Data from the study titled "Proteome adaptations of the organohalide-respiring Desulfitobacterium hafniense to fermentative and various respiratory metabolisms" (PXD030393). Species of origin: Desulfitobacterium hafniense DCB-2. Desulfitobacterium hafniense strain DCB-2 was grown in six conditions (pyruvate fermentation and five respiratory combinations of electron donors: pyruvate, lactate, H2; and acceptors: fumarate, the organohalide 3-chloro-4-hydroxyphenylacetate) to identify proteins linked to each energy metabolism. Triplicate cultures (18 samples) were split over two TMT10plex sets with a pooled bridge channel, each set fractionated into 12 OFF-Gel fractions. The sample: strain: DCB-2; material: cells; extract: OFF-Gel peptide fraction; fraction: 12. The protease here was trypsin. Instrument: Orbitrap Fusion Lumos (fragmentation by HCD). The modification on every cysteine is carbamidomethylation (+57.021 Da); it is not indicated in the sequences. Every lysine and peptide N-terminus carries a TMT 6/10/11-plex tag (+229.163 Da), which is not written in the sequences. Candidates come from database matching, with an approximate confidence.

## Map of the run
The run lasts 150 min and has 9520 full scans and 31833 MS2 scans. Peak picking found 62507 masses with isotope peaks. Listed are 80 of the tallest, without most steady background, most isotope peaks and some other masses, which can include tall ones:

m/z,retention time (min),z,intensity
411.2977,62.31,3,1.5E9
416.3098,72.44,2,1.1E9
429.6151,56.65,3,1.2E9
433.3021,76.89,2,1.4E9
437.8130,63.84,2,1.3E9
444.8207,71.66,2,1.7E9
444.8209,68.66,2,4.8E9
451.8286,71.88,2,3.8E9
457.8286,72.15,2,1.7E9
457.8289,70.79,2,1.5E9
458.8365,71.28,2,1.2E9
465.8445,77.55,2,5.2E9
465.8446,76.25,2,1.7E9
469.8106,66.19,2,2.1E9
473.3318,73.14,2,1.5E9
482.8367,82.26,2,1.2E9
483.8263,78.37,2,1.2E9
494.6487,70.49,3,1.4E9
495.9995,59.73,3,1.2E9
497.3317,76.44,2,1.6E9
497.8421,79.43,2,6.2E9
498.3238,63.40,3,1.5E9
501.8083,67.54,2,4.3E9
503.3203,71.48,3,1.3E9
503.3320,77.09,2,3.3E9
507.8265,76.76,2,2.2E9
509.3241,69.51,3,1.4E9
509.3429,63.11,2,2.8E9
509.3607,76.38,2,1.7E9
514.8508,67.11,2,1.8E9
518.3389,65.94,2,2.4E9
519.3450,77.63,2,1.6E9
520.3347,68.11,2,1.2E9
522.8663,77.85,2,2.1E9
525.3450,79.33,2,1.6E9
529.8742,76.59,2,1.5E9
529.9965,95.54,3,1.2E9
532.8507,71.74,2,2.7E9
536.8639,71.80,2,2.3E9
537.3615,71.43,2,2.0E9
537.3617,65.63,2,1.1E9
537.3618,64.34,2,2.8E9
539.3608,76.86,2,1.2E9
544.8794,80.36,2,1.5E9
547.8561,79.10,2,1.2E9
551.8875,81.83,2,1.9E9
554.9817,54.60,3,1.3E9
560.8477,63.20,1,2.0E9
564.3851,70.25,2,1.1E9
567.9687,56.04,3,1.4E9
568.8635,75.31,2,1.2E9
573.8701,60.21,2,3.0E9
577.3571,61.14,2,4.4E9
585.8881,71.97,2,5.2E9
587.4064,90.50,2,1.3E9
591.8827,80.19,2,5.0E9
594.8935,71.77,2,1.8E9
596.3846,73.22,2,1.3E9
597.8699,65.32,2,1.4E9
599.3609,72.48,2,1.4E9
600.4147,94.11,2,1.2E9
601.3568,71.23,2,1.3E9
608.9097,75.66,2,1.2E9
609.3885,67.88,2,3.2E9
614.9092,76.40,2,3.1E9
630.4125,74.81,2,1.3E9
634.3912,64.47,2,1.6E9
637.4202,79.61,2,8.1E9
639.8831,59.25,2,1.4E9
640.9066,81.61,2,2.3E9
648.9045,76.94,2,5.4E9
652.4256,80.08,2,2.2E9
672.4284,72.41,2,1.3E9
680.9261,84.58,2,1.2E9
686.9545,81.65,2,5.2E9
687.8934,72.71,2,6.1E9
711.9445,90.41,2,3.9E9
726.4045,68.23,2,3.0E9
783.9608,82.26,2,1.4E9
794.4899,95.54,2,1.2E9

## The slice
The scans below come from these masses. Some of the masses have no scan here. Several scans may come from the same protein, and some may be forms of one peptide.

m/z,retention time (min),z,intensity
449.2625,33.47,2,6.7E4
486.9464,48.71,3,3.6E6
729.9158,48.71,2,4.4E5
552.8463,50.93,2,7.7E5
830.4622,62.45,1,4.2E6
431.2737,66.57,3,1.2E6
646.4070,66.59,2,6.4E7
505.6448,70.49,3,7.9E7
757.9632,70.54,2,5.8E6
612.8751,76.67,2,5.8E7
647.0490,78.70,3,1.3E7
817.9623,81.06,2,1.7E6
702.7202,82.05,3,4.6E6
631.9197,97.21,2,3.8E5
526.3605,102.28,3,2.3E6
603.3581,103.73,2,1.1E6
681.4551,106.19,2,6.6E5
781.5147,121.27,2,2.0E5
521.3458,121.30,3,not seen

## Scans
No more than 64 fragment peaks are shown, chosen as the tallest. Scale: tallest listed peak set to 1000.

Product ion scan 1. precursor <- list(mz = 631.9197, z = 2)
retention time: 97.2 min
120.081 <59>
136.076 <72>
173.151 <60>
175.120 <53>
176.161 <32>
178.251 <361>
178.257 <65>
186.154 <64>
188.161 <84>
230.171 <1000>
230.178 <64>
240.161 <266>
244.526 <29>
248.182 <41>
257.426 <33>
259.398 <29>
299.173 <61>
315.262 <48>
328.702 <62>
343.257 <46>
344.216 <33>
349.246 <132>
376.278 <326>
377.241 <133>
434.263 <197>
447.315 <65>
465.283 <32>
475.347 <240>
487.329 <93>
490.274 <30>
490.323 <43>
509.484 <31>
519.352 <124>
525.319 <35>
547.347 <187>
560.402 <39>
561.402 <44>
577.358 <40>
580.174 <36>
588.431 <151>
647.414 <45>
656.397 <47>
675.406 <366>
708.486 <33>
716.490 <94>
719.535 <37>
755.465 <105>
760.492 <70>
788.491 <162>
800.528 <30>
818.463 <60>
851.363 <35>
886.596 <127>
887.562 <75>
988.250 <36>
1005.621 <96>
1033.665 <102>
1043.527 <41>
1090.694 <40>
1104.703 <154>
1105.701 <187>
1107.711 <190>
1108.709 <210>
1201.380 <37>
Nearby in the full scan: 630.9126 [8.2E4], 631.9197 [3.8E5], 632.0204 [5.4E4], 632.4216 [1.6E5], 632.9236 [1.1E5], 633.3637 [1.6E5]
Peaks accounted for: 376.278 (y1 +K) | 475.347 (y2 +V) | 588.431 (y3 +I) | 716.490 (y4 +Q) | 886.596 (y6 +GI) | 377.241 (b1 +F) | 434.263 (b2 +G) | 547.347 (b3 +I) | 675.406 (b4 +Q) | 788.491 (b5 +I) | 887.562 (b6 +V) | 349.246 (a1) | 519.352 (a3) | 647.414 (a4) | 760.492 (a5) | 299.173 (internal-GIQ) | 120.081 (F immonium) | 230.171 (cleaved tag)
Best match: FGIQIVK [firm]
Source protein: Methyl-accepting chemotaxis sensory transducer (Dhaf_4596, B8FXJ6)

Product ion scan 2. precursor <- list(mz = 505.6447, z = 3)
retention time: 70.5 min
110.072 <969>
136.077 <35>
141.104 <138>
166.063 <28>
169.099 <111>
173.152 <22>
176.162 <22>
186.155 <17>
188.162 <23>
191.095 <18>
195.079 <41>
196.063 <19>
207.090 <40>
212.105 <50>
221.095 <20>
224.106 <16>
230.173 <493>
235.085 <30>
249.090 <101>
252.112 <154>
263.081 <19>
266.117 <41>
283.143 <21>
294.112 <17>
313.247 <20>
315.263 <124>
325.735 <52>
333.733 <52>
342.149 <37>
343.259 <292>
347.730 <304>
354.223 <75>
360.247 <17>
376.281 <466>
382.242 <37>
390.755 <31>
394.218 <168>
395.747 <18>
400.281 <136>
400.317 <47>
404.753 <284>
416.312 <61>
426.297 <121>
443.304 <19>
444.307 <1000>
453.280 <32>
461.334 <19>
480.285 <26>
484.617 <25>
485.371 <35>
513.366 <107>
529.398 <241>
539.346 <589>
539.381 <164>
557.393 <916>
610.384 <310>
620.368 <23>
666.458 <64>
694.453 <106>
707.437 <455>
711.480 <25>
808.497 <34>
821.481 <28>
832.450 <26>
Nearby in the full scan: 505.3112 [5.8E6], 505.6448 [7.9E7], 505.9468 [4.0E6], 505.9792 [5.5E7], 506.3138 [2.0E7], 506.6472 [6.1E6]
Peaks accounted for: 376.281 (y1 +K) | 539.346 (y2 +Y) | 610.384 (y3 +A) | 707.437 (y4 +P) | 354.223 (y4++) | 821.481 (y5 +N) | 343.259 (b1 +I) | 444.307 (b2 +T) | 557.393 (b3 +I) | 694.453 (b4 +H) | 347.730 (b4++) | 808.497 (b5 +N) | 404.753 (b5++) | 453.280 (b6++ +P) | 426.297 (b2-H2O) | 539.381 (b3-H2O) | 395.747 (b5-H2O++) | 480.285 (b7-NH3++) | 315.263 (a1) | 416.312 (a2) | 529.398 (a3) | 666.458 (a4) | 141.104 (internal-PA-CO) | 169.099 (internal-PA) | 212.105 (internal-NP) | 252.112 (internal-HN) | 283.143 (internal-NPA) | 110.072 (H immonium) | 136.077 (Y immonium) | 230.173 (cleaved tag)
Best match: ITIHNPAYK [firm]
Source protein: O-antigen polymerase (Dhaf_4478, B8FWI1)

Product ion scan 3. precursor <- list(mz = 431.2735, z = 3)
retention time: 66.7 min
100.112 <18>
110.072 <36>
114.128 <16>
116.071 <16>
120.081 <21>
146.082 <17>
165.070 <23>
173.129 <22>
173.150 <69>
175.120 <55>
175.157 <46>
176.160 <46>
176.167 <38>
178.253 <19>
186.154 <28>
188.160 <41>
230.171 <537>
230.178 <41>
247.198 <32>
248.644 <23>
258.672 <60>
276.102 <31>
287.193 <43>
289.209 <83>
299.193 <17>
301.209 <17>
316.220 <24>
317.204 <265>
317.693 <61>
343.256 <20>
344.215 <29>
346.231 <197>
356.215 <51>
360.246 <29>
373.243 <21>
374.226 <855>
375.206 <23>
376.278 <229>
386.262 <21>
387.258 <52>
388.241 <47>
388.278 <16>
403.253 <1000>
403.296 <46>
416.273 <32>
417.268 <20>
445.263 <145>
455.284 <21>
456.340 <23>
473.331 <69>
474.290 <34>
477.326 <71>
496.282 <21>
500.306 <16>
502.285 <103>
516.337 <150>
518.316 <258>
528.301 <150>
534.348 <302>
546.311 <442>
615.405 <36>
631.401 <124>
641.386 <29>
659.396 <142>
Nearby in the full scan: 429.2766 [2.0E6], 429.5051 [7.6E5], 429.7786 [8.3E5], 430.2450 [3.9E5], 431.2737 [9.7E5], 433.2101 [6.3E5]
Peaks accounted for: 376.278 (y1 +K) | 477.326 (y2 +T) | 534.348 (y3 +G) | 287.193 (b1 +G) | 388.241 (b2 +T) | 445.263 (b3 +G) | 546.311 (b4 +T) | 659.396 (b5 +L) | 516.337 (y3-H2O) | 258.672 (y3-H2O++) | 615.405 (y4-H2O) | 528.301 (b4-H2O) | 641.386 (b5-H2O) | 360.246 (a2) | 417.268 (a3) | 518.316 (a4) | 631.401 (a5) | 230.171 (cleaved tag)
Best match: GTGTLVGTK [firm]
Source protein: Carboxyl-terminal protease (Dhaf_4739, B8FYY2)

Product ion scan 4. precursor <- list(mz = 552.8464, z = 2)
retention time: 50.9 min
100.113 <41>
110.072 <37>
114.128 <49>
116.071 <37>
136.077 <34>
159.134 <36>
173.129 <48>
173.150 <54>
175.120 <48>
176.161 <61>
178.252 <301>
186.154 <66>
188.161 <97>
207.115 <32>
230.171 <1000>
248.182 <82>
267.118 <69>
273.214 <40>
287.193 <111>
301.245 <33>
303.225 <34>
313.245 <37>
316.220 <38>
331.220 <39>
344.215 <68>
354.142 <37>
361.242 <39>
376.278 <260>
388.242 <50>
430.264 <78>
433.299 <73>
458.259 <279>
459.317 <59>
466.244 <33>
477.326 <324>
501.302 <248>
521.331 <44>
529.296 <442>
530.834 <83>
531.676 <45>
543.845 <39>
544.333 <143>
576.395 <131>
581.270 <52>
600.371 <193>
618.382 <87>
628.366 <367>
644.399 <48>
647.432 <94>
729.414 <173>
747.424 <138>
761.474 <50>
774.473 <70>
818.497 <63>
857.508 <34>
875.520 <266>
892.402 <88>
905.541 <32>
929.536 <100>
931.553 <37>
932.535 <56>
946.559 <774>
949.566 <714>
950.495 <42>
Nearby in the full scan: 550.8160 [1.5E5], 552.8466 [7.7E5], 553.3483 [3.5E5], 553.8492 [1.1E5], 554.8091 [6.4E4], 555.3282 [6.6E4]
Peaks accounted for: 376.278 (y1 +K) | 477.326 (y2 +T) | 576.395 (y3 +V) | 647.432 (y4 +A) | 761.474 (y5 +N) | 818.497 (y6 +G) | 287.193 (b1 +G) | 344.215 (b2 +G) | 458.259 (b3 +N) | 529.296 (b4 +A) | 628.366 (b5 +V) | 729.414 (b6 +T) | 459.317 (y2-H2O) | 316.220 (a2) | 430.264 (a3) | 501.302 (a4) | 600.371 (a5) | 543.845 (prec-H2O++) | 544.333 (prec-NH3++) | 230.171 (cleaved tag)
Best match: GGNAVTK [firm]
Source protein: Carboxyl-terminal protease (Dhaf_4739, B8FYY2)

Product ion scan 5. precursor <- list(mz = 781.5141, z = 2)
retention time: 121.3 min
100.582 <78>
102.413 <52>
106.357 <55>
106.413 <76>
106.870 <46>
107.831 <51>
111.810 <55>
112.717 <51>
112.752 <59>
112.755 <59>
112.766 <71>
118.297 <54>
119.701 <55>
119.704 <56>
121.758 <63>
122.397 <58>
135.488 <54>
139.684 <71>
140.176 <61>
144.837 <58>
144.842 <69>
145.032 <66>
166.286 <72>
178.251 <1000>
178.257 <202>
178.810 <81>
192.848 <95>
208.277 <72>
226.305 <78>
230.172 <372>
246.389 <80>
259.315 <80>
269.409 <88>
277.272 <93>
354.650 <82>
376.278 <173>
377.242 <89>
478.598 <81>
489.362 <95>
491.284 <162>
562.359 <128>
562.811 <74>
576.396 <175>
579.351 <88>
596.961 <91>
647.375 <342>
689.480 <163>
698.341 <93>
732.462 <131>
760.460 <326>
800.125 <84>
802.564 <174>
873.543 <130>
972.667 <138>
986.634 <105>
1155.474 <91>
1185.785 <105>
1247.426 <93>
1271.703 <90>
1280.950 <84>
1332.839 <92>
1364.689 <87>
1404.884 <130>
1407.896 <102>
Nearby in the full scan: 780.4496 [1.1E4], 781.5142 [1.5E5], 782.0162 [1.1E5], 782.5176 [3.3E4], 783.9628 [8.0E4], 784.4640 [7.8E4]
Peaks accounted for: 376.278 (y1 +K) | 489.362 (y2 +L) | 576.396 (y3 +S) | 689.480 (y4 +L) | 802.564 (y5 +I) | 972.667 (y7 +GI) | 1185.785 (y10 +GGV) | 377.242 (b1 +F) | 491.284 (b3 +GG) | 647.375 (b5 +VG) | 760.460 (b6 +I) | 873.543 (b7 +I) | 986.634 (b8 +L) | 732.462 (a6) | 230.172 (cleaved tag)
Best match: FGGVGIILSLK [firm]
Source protein: Carboxyl-terminal protease (Dhaf_4739, B8FYY2)

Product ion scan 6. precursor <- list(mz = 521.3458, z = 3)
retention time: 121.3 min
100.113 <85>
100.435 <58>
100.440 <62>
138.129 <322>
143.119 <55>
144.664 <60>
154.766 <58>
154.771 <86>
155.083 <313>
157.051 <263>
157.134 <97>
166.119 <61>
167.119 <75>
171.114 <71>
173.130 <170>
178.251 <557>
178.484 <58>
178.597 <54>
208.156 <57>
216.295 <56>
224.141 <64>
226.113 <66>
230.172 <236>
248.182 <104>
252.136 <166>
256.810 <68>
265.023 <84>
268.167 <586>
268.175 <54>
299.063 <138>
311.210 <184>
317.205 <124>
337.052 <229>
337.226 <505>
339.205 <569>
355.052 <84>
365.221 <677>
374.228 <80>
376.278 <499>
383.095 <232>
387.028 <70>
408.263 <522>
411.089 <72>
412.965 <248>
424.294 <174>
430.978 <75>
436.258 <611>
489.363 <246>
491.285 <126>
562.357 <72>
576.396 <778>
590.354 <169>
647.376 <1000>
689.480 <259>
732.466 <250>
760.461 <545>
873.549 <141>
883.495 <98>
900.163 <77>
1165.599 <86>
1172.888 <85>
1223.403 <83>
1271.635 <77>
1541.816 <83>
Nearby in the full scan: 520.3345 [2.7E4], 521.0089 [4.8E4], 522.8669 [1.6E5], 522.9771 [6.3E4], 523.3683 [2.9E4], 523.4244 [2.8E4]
Same neutral mass as scan 5, at another charge and at about the same time. Shared peaks include that scan's b3, b5, b6, b7, y1, y2, y3 and y4.
Peaks accounted for: 376.278 (y1 +K) | 489.363 (y2 +L) | 576.396 (y3 +S) | 689.480 (y4 +L) | 491.285 (b3 +FGG) | 590.354 (b4 +V) | 647.376 (b5 +G) | 760.461 (b6 +I) | 873.549 (b7 +I) | 562.357 (a4) | 732.466 (a6) | 230.172 (cleaved tag)
Best match: FGGVGIILSLK [firm]
Source protein: Carboxyl-terminal protease (Dhaf_4739, B8FYY2)

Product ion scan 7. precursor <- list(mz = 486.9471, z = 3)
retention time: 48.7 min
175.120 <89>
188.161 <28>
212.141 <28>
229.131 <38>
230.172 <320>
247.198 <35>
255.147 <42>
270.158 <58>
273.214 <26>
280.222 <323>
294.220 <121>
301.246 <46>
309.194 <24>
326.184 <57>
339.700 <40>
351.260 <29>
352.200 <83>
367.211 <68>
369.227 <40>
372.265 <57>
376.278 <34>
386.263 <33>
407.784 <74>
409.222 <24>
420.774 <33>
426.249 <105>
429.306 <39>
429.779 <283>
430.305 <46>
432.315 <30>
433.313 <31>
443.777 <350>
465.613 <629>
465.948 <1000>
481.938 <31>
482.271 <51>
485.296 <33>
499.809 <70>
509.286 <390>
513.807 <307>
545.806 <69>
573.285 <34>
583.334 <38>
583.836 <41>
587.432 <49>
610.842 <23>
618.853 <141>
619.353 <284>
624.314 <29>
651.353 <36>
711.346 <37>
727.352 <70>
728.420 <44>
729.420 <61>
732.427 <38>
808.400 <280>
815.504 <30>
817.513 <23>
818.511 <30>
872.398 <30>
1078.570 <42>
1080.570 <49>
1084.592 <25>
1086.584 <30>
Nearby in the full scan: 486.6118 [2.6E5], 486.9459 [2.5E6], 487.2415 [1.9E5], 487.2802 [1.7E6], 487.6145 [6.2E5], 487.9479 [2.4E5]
Peaks accounted for: 175.120 (y1 +R) | 369.227 (y3 +PP) | 426.249 (y4 +G) | 573.285 (y5 +M(+15.99)) | 872.398 (y8 +PSD) | 587.432 (b1 +K) | 294.220 (b1++) | 386.263 (b3++ +PS) | 443.777 (b4++ +D) | 545.806 (b6++ +M(+15.99)G) | 255.147 (y2-NH3) | 352.200 (y3-NH3) | 409.222 (y4-NH3) | 509.286 (y5-CH4SO) | 624.314 (y6-CH4SO) | 711.346 (y7-CH4SO) | 808.400 (y8-CH4SO) | 465.613 (prec-CH4SO+++) | 230.172 (cleaved tag) | 465.948 (prec-CH4SO+++ M+1)
Best match: KPSDM(+15.99)GPPR [firm]
Source protein: Transcriptional regulator, PadR-like family (Dhaf_1680, B8FPR2)

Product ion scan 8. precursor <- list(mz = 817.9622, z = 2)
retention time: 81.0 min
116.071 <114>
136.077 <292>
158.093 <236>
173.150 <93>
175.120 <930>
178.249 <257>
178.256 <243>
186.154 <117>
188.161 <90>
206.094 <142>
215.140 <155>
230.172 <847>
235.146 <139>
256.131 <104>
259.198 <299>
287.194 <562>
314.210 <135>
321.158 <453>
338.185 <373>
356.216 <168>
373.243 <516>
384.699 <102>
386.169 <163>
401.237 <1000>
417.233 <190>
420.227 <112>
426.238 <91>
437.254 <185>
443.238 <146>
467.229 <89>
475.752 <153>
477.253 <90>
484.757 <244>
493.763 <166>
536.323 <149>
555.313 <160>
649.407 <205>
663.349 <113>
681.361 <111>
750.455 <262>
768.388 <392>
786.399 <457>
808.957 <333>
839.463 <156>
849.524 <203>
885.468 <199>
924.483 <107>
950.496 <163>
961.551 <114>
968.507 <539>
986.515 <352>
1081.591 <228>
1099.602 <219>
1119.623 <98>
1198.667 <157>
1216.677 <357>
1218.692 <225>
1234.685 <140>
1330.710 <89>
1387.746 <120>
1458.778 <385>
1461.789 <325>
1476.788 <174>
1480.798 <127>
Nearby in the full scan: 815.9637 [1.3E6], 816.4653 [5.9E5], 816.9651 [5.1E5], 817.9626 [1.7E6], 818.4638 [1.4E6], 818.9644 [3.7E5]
Peaks accounted for: none
Best match: no reliable match

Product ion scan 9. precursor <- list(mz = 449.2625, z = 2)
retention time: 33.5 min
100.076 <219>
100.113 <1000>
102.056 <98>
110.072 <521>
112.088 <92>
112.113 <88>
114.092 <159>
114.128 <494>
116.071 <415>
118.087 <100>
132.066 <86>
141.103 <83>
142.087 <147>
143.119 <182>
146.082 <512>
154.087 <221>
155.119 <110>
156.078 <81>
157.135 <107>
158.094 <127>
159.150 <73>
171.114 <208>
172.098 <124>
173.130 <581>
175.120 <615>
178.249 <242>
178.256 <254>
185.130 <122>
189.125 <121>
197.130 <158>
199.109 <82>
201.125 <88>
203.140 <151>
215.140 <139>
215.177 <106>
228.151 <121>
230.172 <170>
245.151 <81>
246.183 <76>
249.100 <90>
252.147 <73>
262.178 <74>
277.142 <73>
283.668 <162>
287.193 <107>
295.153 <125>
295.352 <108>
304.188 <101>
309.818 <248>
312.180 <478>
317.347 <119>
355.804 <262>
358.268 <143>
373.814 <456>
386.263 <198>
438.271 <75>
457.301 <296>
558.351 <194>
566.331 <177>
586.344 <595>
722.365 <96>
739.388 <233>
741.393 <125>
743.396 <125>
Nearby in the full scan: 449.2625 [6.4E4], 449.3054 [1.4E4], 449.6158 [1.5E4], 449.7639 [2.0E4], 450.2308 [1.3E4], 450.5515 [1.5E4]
Peaks accounted for: none
Best match: no reliable match

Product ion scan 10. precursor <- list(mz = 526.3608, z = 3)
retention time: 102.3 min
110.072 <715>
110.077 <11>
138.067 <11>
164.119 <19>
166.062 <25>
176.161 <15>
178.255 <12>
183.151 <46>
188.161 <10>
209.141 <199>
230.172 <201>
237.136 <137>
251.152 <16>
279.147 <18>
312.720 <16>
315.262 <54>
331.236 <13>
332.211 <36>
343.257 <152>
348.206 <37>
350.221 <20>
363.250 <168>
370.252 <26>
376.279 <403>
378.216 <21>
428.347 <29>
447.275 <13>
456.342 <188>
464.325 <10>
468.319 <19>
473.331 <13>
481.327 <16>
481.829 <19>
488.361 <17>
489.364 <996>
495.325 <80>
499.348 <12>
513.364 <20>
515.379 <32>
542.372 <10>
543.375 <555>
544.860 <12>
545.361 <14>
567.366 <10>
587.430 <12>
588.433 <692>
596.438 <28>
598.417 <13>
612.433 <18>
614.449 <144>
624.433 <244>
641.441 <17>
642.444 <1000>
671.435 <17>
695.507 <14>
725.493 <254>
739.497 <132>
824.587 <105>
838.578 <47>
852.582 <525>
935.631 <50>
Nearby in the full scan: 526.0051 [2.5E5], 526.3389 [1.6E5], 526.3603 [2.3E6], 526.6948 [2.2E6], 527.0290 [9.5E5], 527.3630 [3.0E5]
Peaks accounted for: 376.279 (y1 +K) | 489.364 (y2 +L) | 588.433 (y3 +V) | 725.493 (y4 +H) | 363.250 (y4++) | 838.578 (y5 +I) | 935.631 (y6 +P) | 468.319 (y6++) | 343.257 (b1 +L) | 456.342 (b2 +I) | 543.375 (b3 +S) | 642.444 (b4 +V) | 739.497 (b5 +P) | 852.582 (b6 +I) | 495.325 (b7++ +H) | 544.860 (b8++ +V) | 624.433 (b4-H2O) | 315.262 (a1) | 428.347 (a2) | 515.379 (a3) | 614.449 (a4) | 824.587 (a6) | 209.141 (internal-HV-CO) | 237.136 (internal-HV) | 251.152 (internal-IH) | 348.206 (internal-PIH) | 350.221 (internal-IHV) | 447.275 (internal-VPIH) | 110.072 (H immonium) | 230.172 (cleaved tag) | 545.361 (b8++ M+1)
Best match: LISVPIHVLK [firm]
Source protein: NADH dehydrogenase (Quinone) (Dhaf_4288, B8FUM3)

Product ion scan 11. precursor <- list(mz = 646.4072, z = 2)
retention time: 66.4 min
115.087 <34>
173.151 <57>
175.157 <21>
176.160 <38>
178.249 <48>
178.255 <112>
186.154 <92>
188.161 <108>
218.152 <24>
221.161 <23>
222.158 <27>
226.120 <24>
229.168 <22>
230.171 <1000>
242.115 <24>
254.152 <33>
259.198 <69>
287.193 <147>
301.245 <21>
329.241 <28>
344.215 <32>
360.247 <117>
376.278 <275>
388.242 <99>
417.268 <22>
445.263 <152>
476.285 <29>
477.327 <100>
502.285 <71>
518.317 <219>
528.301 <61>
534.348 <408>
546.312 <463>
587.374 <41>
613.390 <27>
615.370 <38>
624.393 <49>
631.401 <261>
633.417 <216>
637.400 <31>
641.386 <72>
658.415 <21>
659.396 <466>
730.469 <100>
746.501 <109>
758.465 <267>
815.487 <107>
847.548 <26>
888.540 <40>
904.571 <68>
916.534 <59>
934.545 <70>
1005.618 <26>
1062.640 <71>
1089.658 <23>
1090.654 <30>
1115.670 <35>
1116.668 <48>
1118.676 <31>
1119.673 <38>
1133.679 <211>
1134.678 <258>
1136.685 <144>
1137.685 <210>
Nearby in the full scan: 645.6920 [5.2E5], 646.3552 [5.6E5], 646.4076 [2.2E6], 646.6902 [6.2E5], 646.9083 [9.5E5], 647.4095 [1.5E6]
The same neutral mass as scan 3, at another charge and at about the same time. Recurring here: that scan's b1, b2, b3, b4, b5, y1, y2 and y3.
Peaks accounted for: 376.278 (y1 +K) | 477.327 (y2 +T) | 534.348 (y3 +G) | 633.417 (y4 +V) | 746.501 (y5 +L) | 847.548 (y6 +T) | 904.571 (y7 +G) | 1005.618 (y8 +T) | 287.193 (b1 +G) | 388.242 (b2 +T) | 445.263 (b3 +G) | 546.312 (b4 +T) | 659.396 (b5 +L) | 758.465 (b6 +V) | 815.487 (b7 +G) | 916.534 (b8 +T) | 528.301 (b4-H2O) | 641.386 (b5-H2O) | 259.198 (a1) | 360.247 (a2) | 417.268 (a3) | 518.317 (a4) | 631.401 (a5) | 730.469 (a6) | 888.540 (a8) | 637.400 (prec-H2O++) | 230.171 (cleaved tag)
Best match: GTGTLVGTK [firm]
Source protein: Carboxyl-terminal protease (Dhaf_4739, B8FYY2)

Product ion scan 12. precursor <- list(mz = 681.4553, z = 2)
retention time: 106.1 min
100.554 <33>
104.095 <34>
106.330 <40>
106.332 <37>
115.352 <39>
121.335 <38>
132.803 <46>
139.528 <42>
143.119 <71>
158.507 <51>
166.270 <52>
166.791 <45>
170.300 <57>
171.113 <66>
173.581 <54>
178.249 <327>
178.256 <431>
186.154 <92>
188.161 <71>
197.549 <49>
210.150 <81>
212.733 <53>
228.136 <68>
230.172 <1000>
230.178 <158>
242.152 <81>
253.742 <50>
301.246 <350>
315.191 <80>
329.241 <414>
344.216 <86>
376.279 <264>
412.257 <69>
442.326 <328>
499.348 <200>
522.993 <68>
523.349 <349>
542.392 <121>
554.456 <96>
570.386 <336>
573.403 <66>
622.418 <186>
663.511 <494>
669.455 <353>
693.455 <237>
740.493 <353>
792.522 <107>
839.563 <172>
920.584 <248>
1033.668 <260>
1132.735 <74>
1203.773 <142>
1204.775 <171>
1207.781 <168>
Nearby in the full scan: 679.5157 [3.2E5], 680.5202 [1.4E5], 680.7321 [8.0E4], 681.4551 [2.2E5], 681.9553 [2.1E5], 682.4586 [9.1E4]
Peaks accounted for: 376.279 (y1 +K) | 523.349 (y2 +F) | 622.418 (y3 +V) | 693.455 (y4 +A) | 792.522 (y5 +V) | 920.584 (y7 +GA) | 1033.668 (y8 +L) | 329.241 (b1 +V) | 442.326 (b2 +L) | 499.348 (b3 +G) | 570.386 (b4 +A) | 669.455 (b5 +V) | 740.493 (b6 +A) | 839.563 (b7 +V) | 301.246 (a1) | 542.392 (a4) | 143.119 (internal-LG-CO) | 171.113 (internal-LG) | 228.136 (internal-GAV) | 242.152 (internal-LGA) | 230.172 (cleaved tag)
Best match: VLGAVAVFK [firm]
Source protein: PAS modulated sigma54 specific transcriptional regulator, Fis family (Dhaf_2866, B8FXH0)

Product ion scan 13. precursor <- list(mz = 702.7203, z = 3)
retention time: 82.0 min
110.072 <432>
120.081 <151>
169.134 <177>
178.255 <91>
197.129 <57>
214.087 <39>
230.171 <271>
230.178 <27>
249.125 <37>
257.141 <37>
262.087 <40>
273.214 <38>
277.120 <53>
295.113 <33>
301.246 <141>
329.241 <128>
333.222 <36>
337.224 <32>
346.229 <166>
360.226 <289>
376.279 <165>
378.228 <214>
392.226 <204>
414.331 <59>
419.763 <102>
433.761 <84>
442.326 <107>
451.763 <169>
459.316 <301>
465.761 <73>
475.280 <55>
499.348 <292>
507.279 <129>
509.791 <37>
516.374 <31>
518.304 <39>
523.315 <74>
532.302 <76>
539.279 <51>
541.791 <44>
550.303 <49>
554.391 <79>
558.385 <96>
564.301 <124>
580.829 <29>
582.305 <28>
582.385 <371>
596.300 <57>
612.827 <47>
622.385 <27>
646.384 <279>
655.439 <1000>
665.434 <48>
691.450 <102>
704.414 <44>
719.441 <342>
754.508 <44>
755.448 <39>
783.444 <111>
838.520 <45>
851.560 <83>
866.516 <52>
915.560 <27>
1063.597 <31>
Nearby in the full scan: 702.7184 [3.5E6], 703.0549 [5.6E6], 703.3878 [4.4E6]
Peaks accounted for: 376.279 (y1 +K) | 523.315 (y2 +M(+15.99)) | 622.385 (y3 +V) | 719.441 (y4 +P) | 360.226 (y4++) | 915.560 (y6 +PV) | 329.241 (b1 +V) | 442.326 (b2 +I) | 499.348 (b3 +G) | 539.279 (b7++) | 596.300 (b8++ +N) | 459.316 (y2-CH4SO) | 558.385 (y3-CH4SO) | 655.439 (y4-CH4SO) | 754.508 (y5-CH4SO) | 851.560 (y6-CH4SO) | 301.246 (a1) | 414.331 (a2) | 110.072 (H immonium) | 120.081 (F immonium) | 230.171 (cleaved tag)
Best match: VIGMHFM(+31.99)NPVPVM(+15.99)K [tentative] / VIGM(+31.99)HFMNPVPVM(+15.99)K [speculative]
Source protein: 3-hydroxybutyryl-CoA dehydrogenase (Dhaf_2864, B8FXG8)

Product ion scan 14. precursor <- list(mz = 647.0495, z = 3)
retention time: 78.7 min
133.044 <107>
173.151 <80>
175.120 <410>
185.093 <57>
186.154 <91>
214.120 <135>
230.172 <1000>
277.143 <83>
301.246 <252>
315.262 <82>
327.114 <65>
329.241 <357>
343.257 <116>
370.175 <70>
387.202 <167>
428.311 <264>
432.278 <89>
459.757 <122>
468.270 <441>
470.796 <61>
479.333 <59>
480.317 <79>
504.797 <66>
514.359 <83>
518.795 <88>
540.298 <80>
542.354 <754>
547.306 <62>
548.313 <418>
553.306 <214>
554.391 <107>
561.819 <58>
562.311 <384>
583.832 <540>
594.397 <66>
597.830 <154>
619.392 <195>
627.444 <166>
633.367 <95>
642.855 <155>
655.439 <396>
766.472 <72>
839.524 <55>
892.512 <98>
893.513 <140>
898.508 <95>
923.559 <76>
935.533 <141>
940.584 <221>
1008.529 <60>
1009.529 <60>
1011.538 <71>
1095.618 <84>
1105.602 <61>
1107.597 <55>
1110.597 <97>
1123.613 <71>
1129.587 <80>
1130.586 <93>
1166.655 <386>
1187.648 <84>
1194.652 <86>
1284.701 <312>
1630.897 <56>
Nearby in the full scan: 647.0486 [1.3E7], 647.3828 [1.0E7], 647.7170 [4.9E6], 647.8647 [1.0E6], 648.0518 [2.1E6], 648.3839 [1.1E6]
Peaks accounted for: 175.120 (y1 +R) | 387.202 (y3 +PD) | 940.584 (y6 +PVK) | 470.796 (y6++) | 1187.648 (y8 +SC) | 1284.701 (y9 +P) | 642.855 (y9++) | 329.241 (b1 +V) | 428.311 (b2 +V) | 542.354 (b3 +N) | 655.439 (b4 +L) | 839.524 (b6 +PS) | 370.175 (y3-NH3) | 923.559 (y6-NH3) | 301.246 (a1) | 514.359 (a3) | 627.444 (a4) | 554.391 (internal-PVK) | 766.472 (internal-PVKPD) | 898.508 (internal-PSCPVK) | 133.044 (C(cam) immonium) | 230.172 (cleaved tag)
Best match: VVNLPSCPVKPDR [firm]
Source protein: Hydrogenase (NiFe) small subunit HydA (Dhaf_3271, B8G2D9)

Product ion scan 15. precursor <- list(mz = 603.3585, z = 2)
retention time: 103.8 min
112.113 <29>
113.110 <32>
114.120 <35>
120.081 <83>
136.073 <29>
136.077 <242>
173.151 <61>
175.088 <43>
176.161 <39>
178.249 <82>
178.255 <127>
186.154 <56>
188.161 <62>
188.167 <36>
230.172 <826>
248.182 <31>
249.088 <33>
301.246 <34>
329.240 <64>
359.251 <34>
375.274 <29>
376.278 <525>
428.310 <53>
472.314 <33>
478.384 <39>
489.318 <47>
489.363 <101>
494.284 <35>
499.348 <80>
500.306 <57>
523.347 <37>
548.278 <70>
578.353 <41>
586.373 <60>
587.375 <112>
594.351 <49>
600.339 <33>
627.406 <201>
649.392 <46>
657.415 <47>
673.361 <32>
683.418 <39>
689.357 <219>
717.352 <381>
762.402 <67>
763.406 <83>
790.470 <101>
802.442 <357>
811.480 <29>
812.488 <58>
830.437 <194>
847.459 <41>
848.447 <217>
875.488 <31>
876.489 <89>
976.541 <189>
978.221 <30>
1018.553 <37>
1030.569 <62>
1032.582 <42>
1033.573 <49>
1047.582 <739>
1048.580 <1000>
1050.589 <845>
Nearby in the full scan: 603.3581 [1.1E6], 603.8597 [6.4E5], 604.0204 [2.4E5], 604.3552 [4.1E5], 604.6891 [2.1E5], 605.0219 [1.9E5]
Peaks accounted for: none
Best match: unidentified

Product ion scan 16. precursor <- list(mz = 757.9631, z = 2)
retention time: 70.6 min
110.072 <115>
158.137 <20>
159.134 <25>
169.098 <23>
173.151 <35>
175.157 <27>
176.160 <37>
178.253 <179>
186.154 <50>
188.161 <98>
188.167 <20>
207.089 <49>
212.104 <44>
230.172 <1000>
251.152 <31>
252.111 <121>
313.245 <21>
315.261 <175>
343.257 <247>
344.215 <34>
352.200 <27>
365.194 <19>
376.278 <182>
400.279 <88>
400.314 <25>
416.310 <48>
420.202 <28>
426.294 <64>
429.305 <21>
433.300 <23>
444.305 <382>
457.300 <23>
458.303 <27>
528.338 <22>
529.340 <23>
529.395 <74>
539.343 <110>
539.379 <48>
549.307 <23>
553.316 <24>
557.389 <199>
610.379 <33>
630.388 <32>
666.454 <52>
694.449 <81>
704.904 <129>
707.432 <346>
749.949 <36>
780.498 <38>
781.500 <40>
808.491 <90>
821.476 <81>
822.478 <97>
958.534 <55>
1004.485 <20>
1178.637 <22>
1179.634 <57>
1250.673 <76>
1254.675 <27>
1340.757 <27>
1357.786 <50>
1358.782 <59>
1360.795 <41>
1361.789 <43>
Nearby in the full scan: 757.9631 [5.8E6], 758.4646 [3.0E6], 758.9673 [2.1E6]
Same neutral mass as scan 2, in a different charge state and at about the same time. Recurring here: scan 2's b3, b4, b5, y1, y2, y3, y4 and y5.
Peaks accounted for: 376.278 (y1 +K) | 539.343 (y2 +Y) | 610.379 (y3 +A) | 707.432 (y4 +P) | 821.476 (y5 +N) | 958.534 (y6 +H) | 343.257 (b1 +I) | 444.305 (b2 +T) | 557.389 (b3 +I) | 694.449 (b4 +H) | 808.491 (b5 +N) | 426.294 (b2-H2O) | 539.379 (b3-H2O) | 315.261 (a1) | 416.310 (a2) | 529.395 (a3) | 666.454 (a4) | 780.498 (a5) | 169.098 (internal-PA) | 212.104 (internal-NP) | 251.152 (internal-IH) | 252.111 (internal-HN) | 352.200 (internal-TIH) | 365.194 (internal-IHN) | 420.202 (internal-HNPA) | 110.072 (H immonium) | 230.172 (cleaved tag)
Best match: ITIHNPAYK [firm]
Source protein: O-antigen polymerase (Dhaf_4478, B8FWI1)

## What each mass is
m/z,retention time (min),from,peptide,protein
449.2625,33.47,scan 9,not assigned,-
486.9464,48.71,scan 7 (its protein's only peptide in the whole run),KPSDM(+15.99)GPPR,"Transcriptional regulator, PadR-like family (B8FPR2) (rests on one peptide)"
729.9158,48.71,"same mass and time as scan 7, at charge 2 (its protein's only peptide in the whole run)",KPSDM(+15.99)GPPR,"Transcriptional regulator, PadR-like family (B8FPR2) (rests on one peptide)"
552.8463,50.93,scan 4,GGNAVTK,Carboxyl-terminal protease (B8FYY2)
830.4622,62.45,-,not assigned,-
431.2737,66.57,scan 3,GTGTLVGTK,Carboxyl-terminal protease (B8FYY2)
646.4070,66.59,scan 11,GTGTLVGTK,Carboxyl-terminal protease (B8FYY2)
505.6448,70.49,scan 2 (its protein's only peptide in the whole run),ITIHNPAYK,O-antigen polymerase (B8FWI1) (rests on one peptide)
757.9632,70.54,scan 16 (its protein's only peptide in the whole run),ITIHNPAYK,O-antigen polymerase (B8FWI1) (rests on one peptide)
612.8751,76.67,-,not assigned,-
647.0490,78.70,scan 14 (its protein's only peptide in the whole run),VVNLPSCPVKPDR,Hydrogenase (NiFe) small subunit HydA (B8G2D9) (rests on one peptide)
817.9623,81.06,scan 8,not assigned,-
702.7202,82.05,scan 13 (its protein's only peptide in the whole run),VIGMHFM(+31.99)NPVPVM(+15.99)K (site uncertain),3-hydroxybutyryl-CoA dehydrogenase (B8FXG8) (rests on one peptide)
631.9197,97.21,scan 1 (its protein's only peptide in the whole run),FGIQIVK,Methyl-accepting chemotaxis sensory transducer (B8FXJ6) (rests on one peptide)
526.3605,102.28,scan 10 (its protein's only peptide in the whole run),LISVPIHVLK,NADH dehydrogenase (Quinone) (B8FUM3) (rests on one peptide)
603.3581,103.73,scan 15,not assigned,-
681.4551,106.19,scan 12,VLGAVAVFK,"PAS modulated sigma54 specific transcriptional regulator, Fis family (B8FXH0)"
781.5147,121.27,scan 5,FGGVGIILSLK,Carboxyl-terminal protease (B8FYY2)
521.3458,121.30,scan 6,FGGVGIILSLK,Carboxyl-terminal protease (B8FYY2)

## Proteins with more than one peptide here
- Scans 3, 4, 5, 6 and 11: 3 peptides of Carboxyl-terminal protease (Dhaf_4739, B8FYY2). These scans cover residues 100-110, 269-275 and 309-317 of its 395 residues.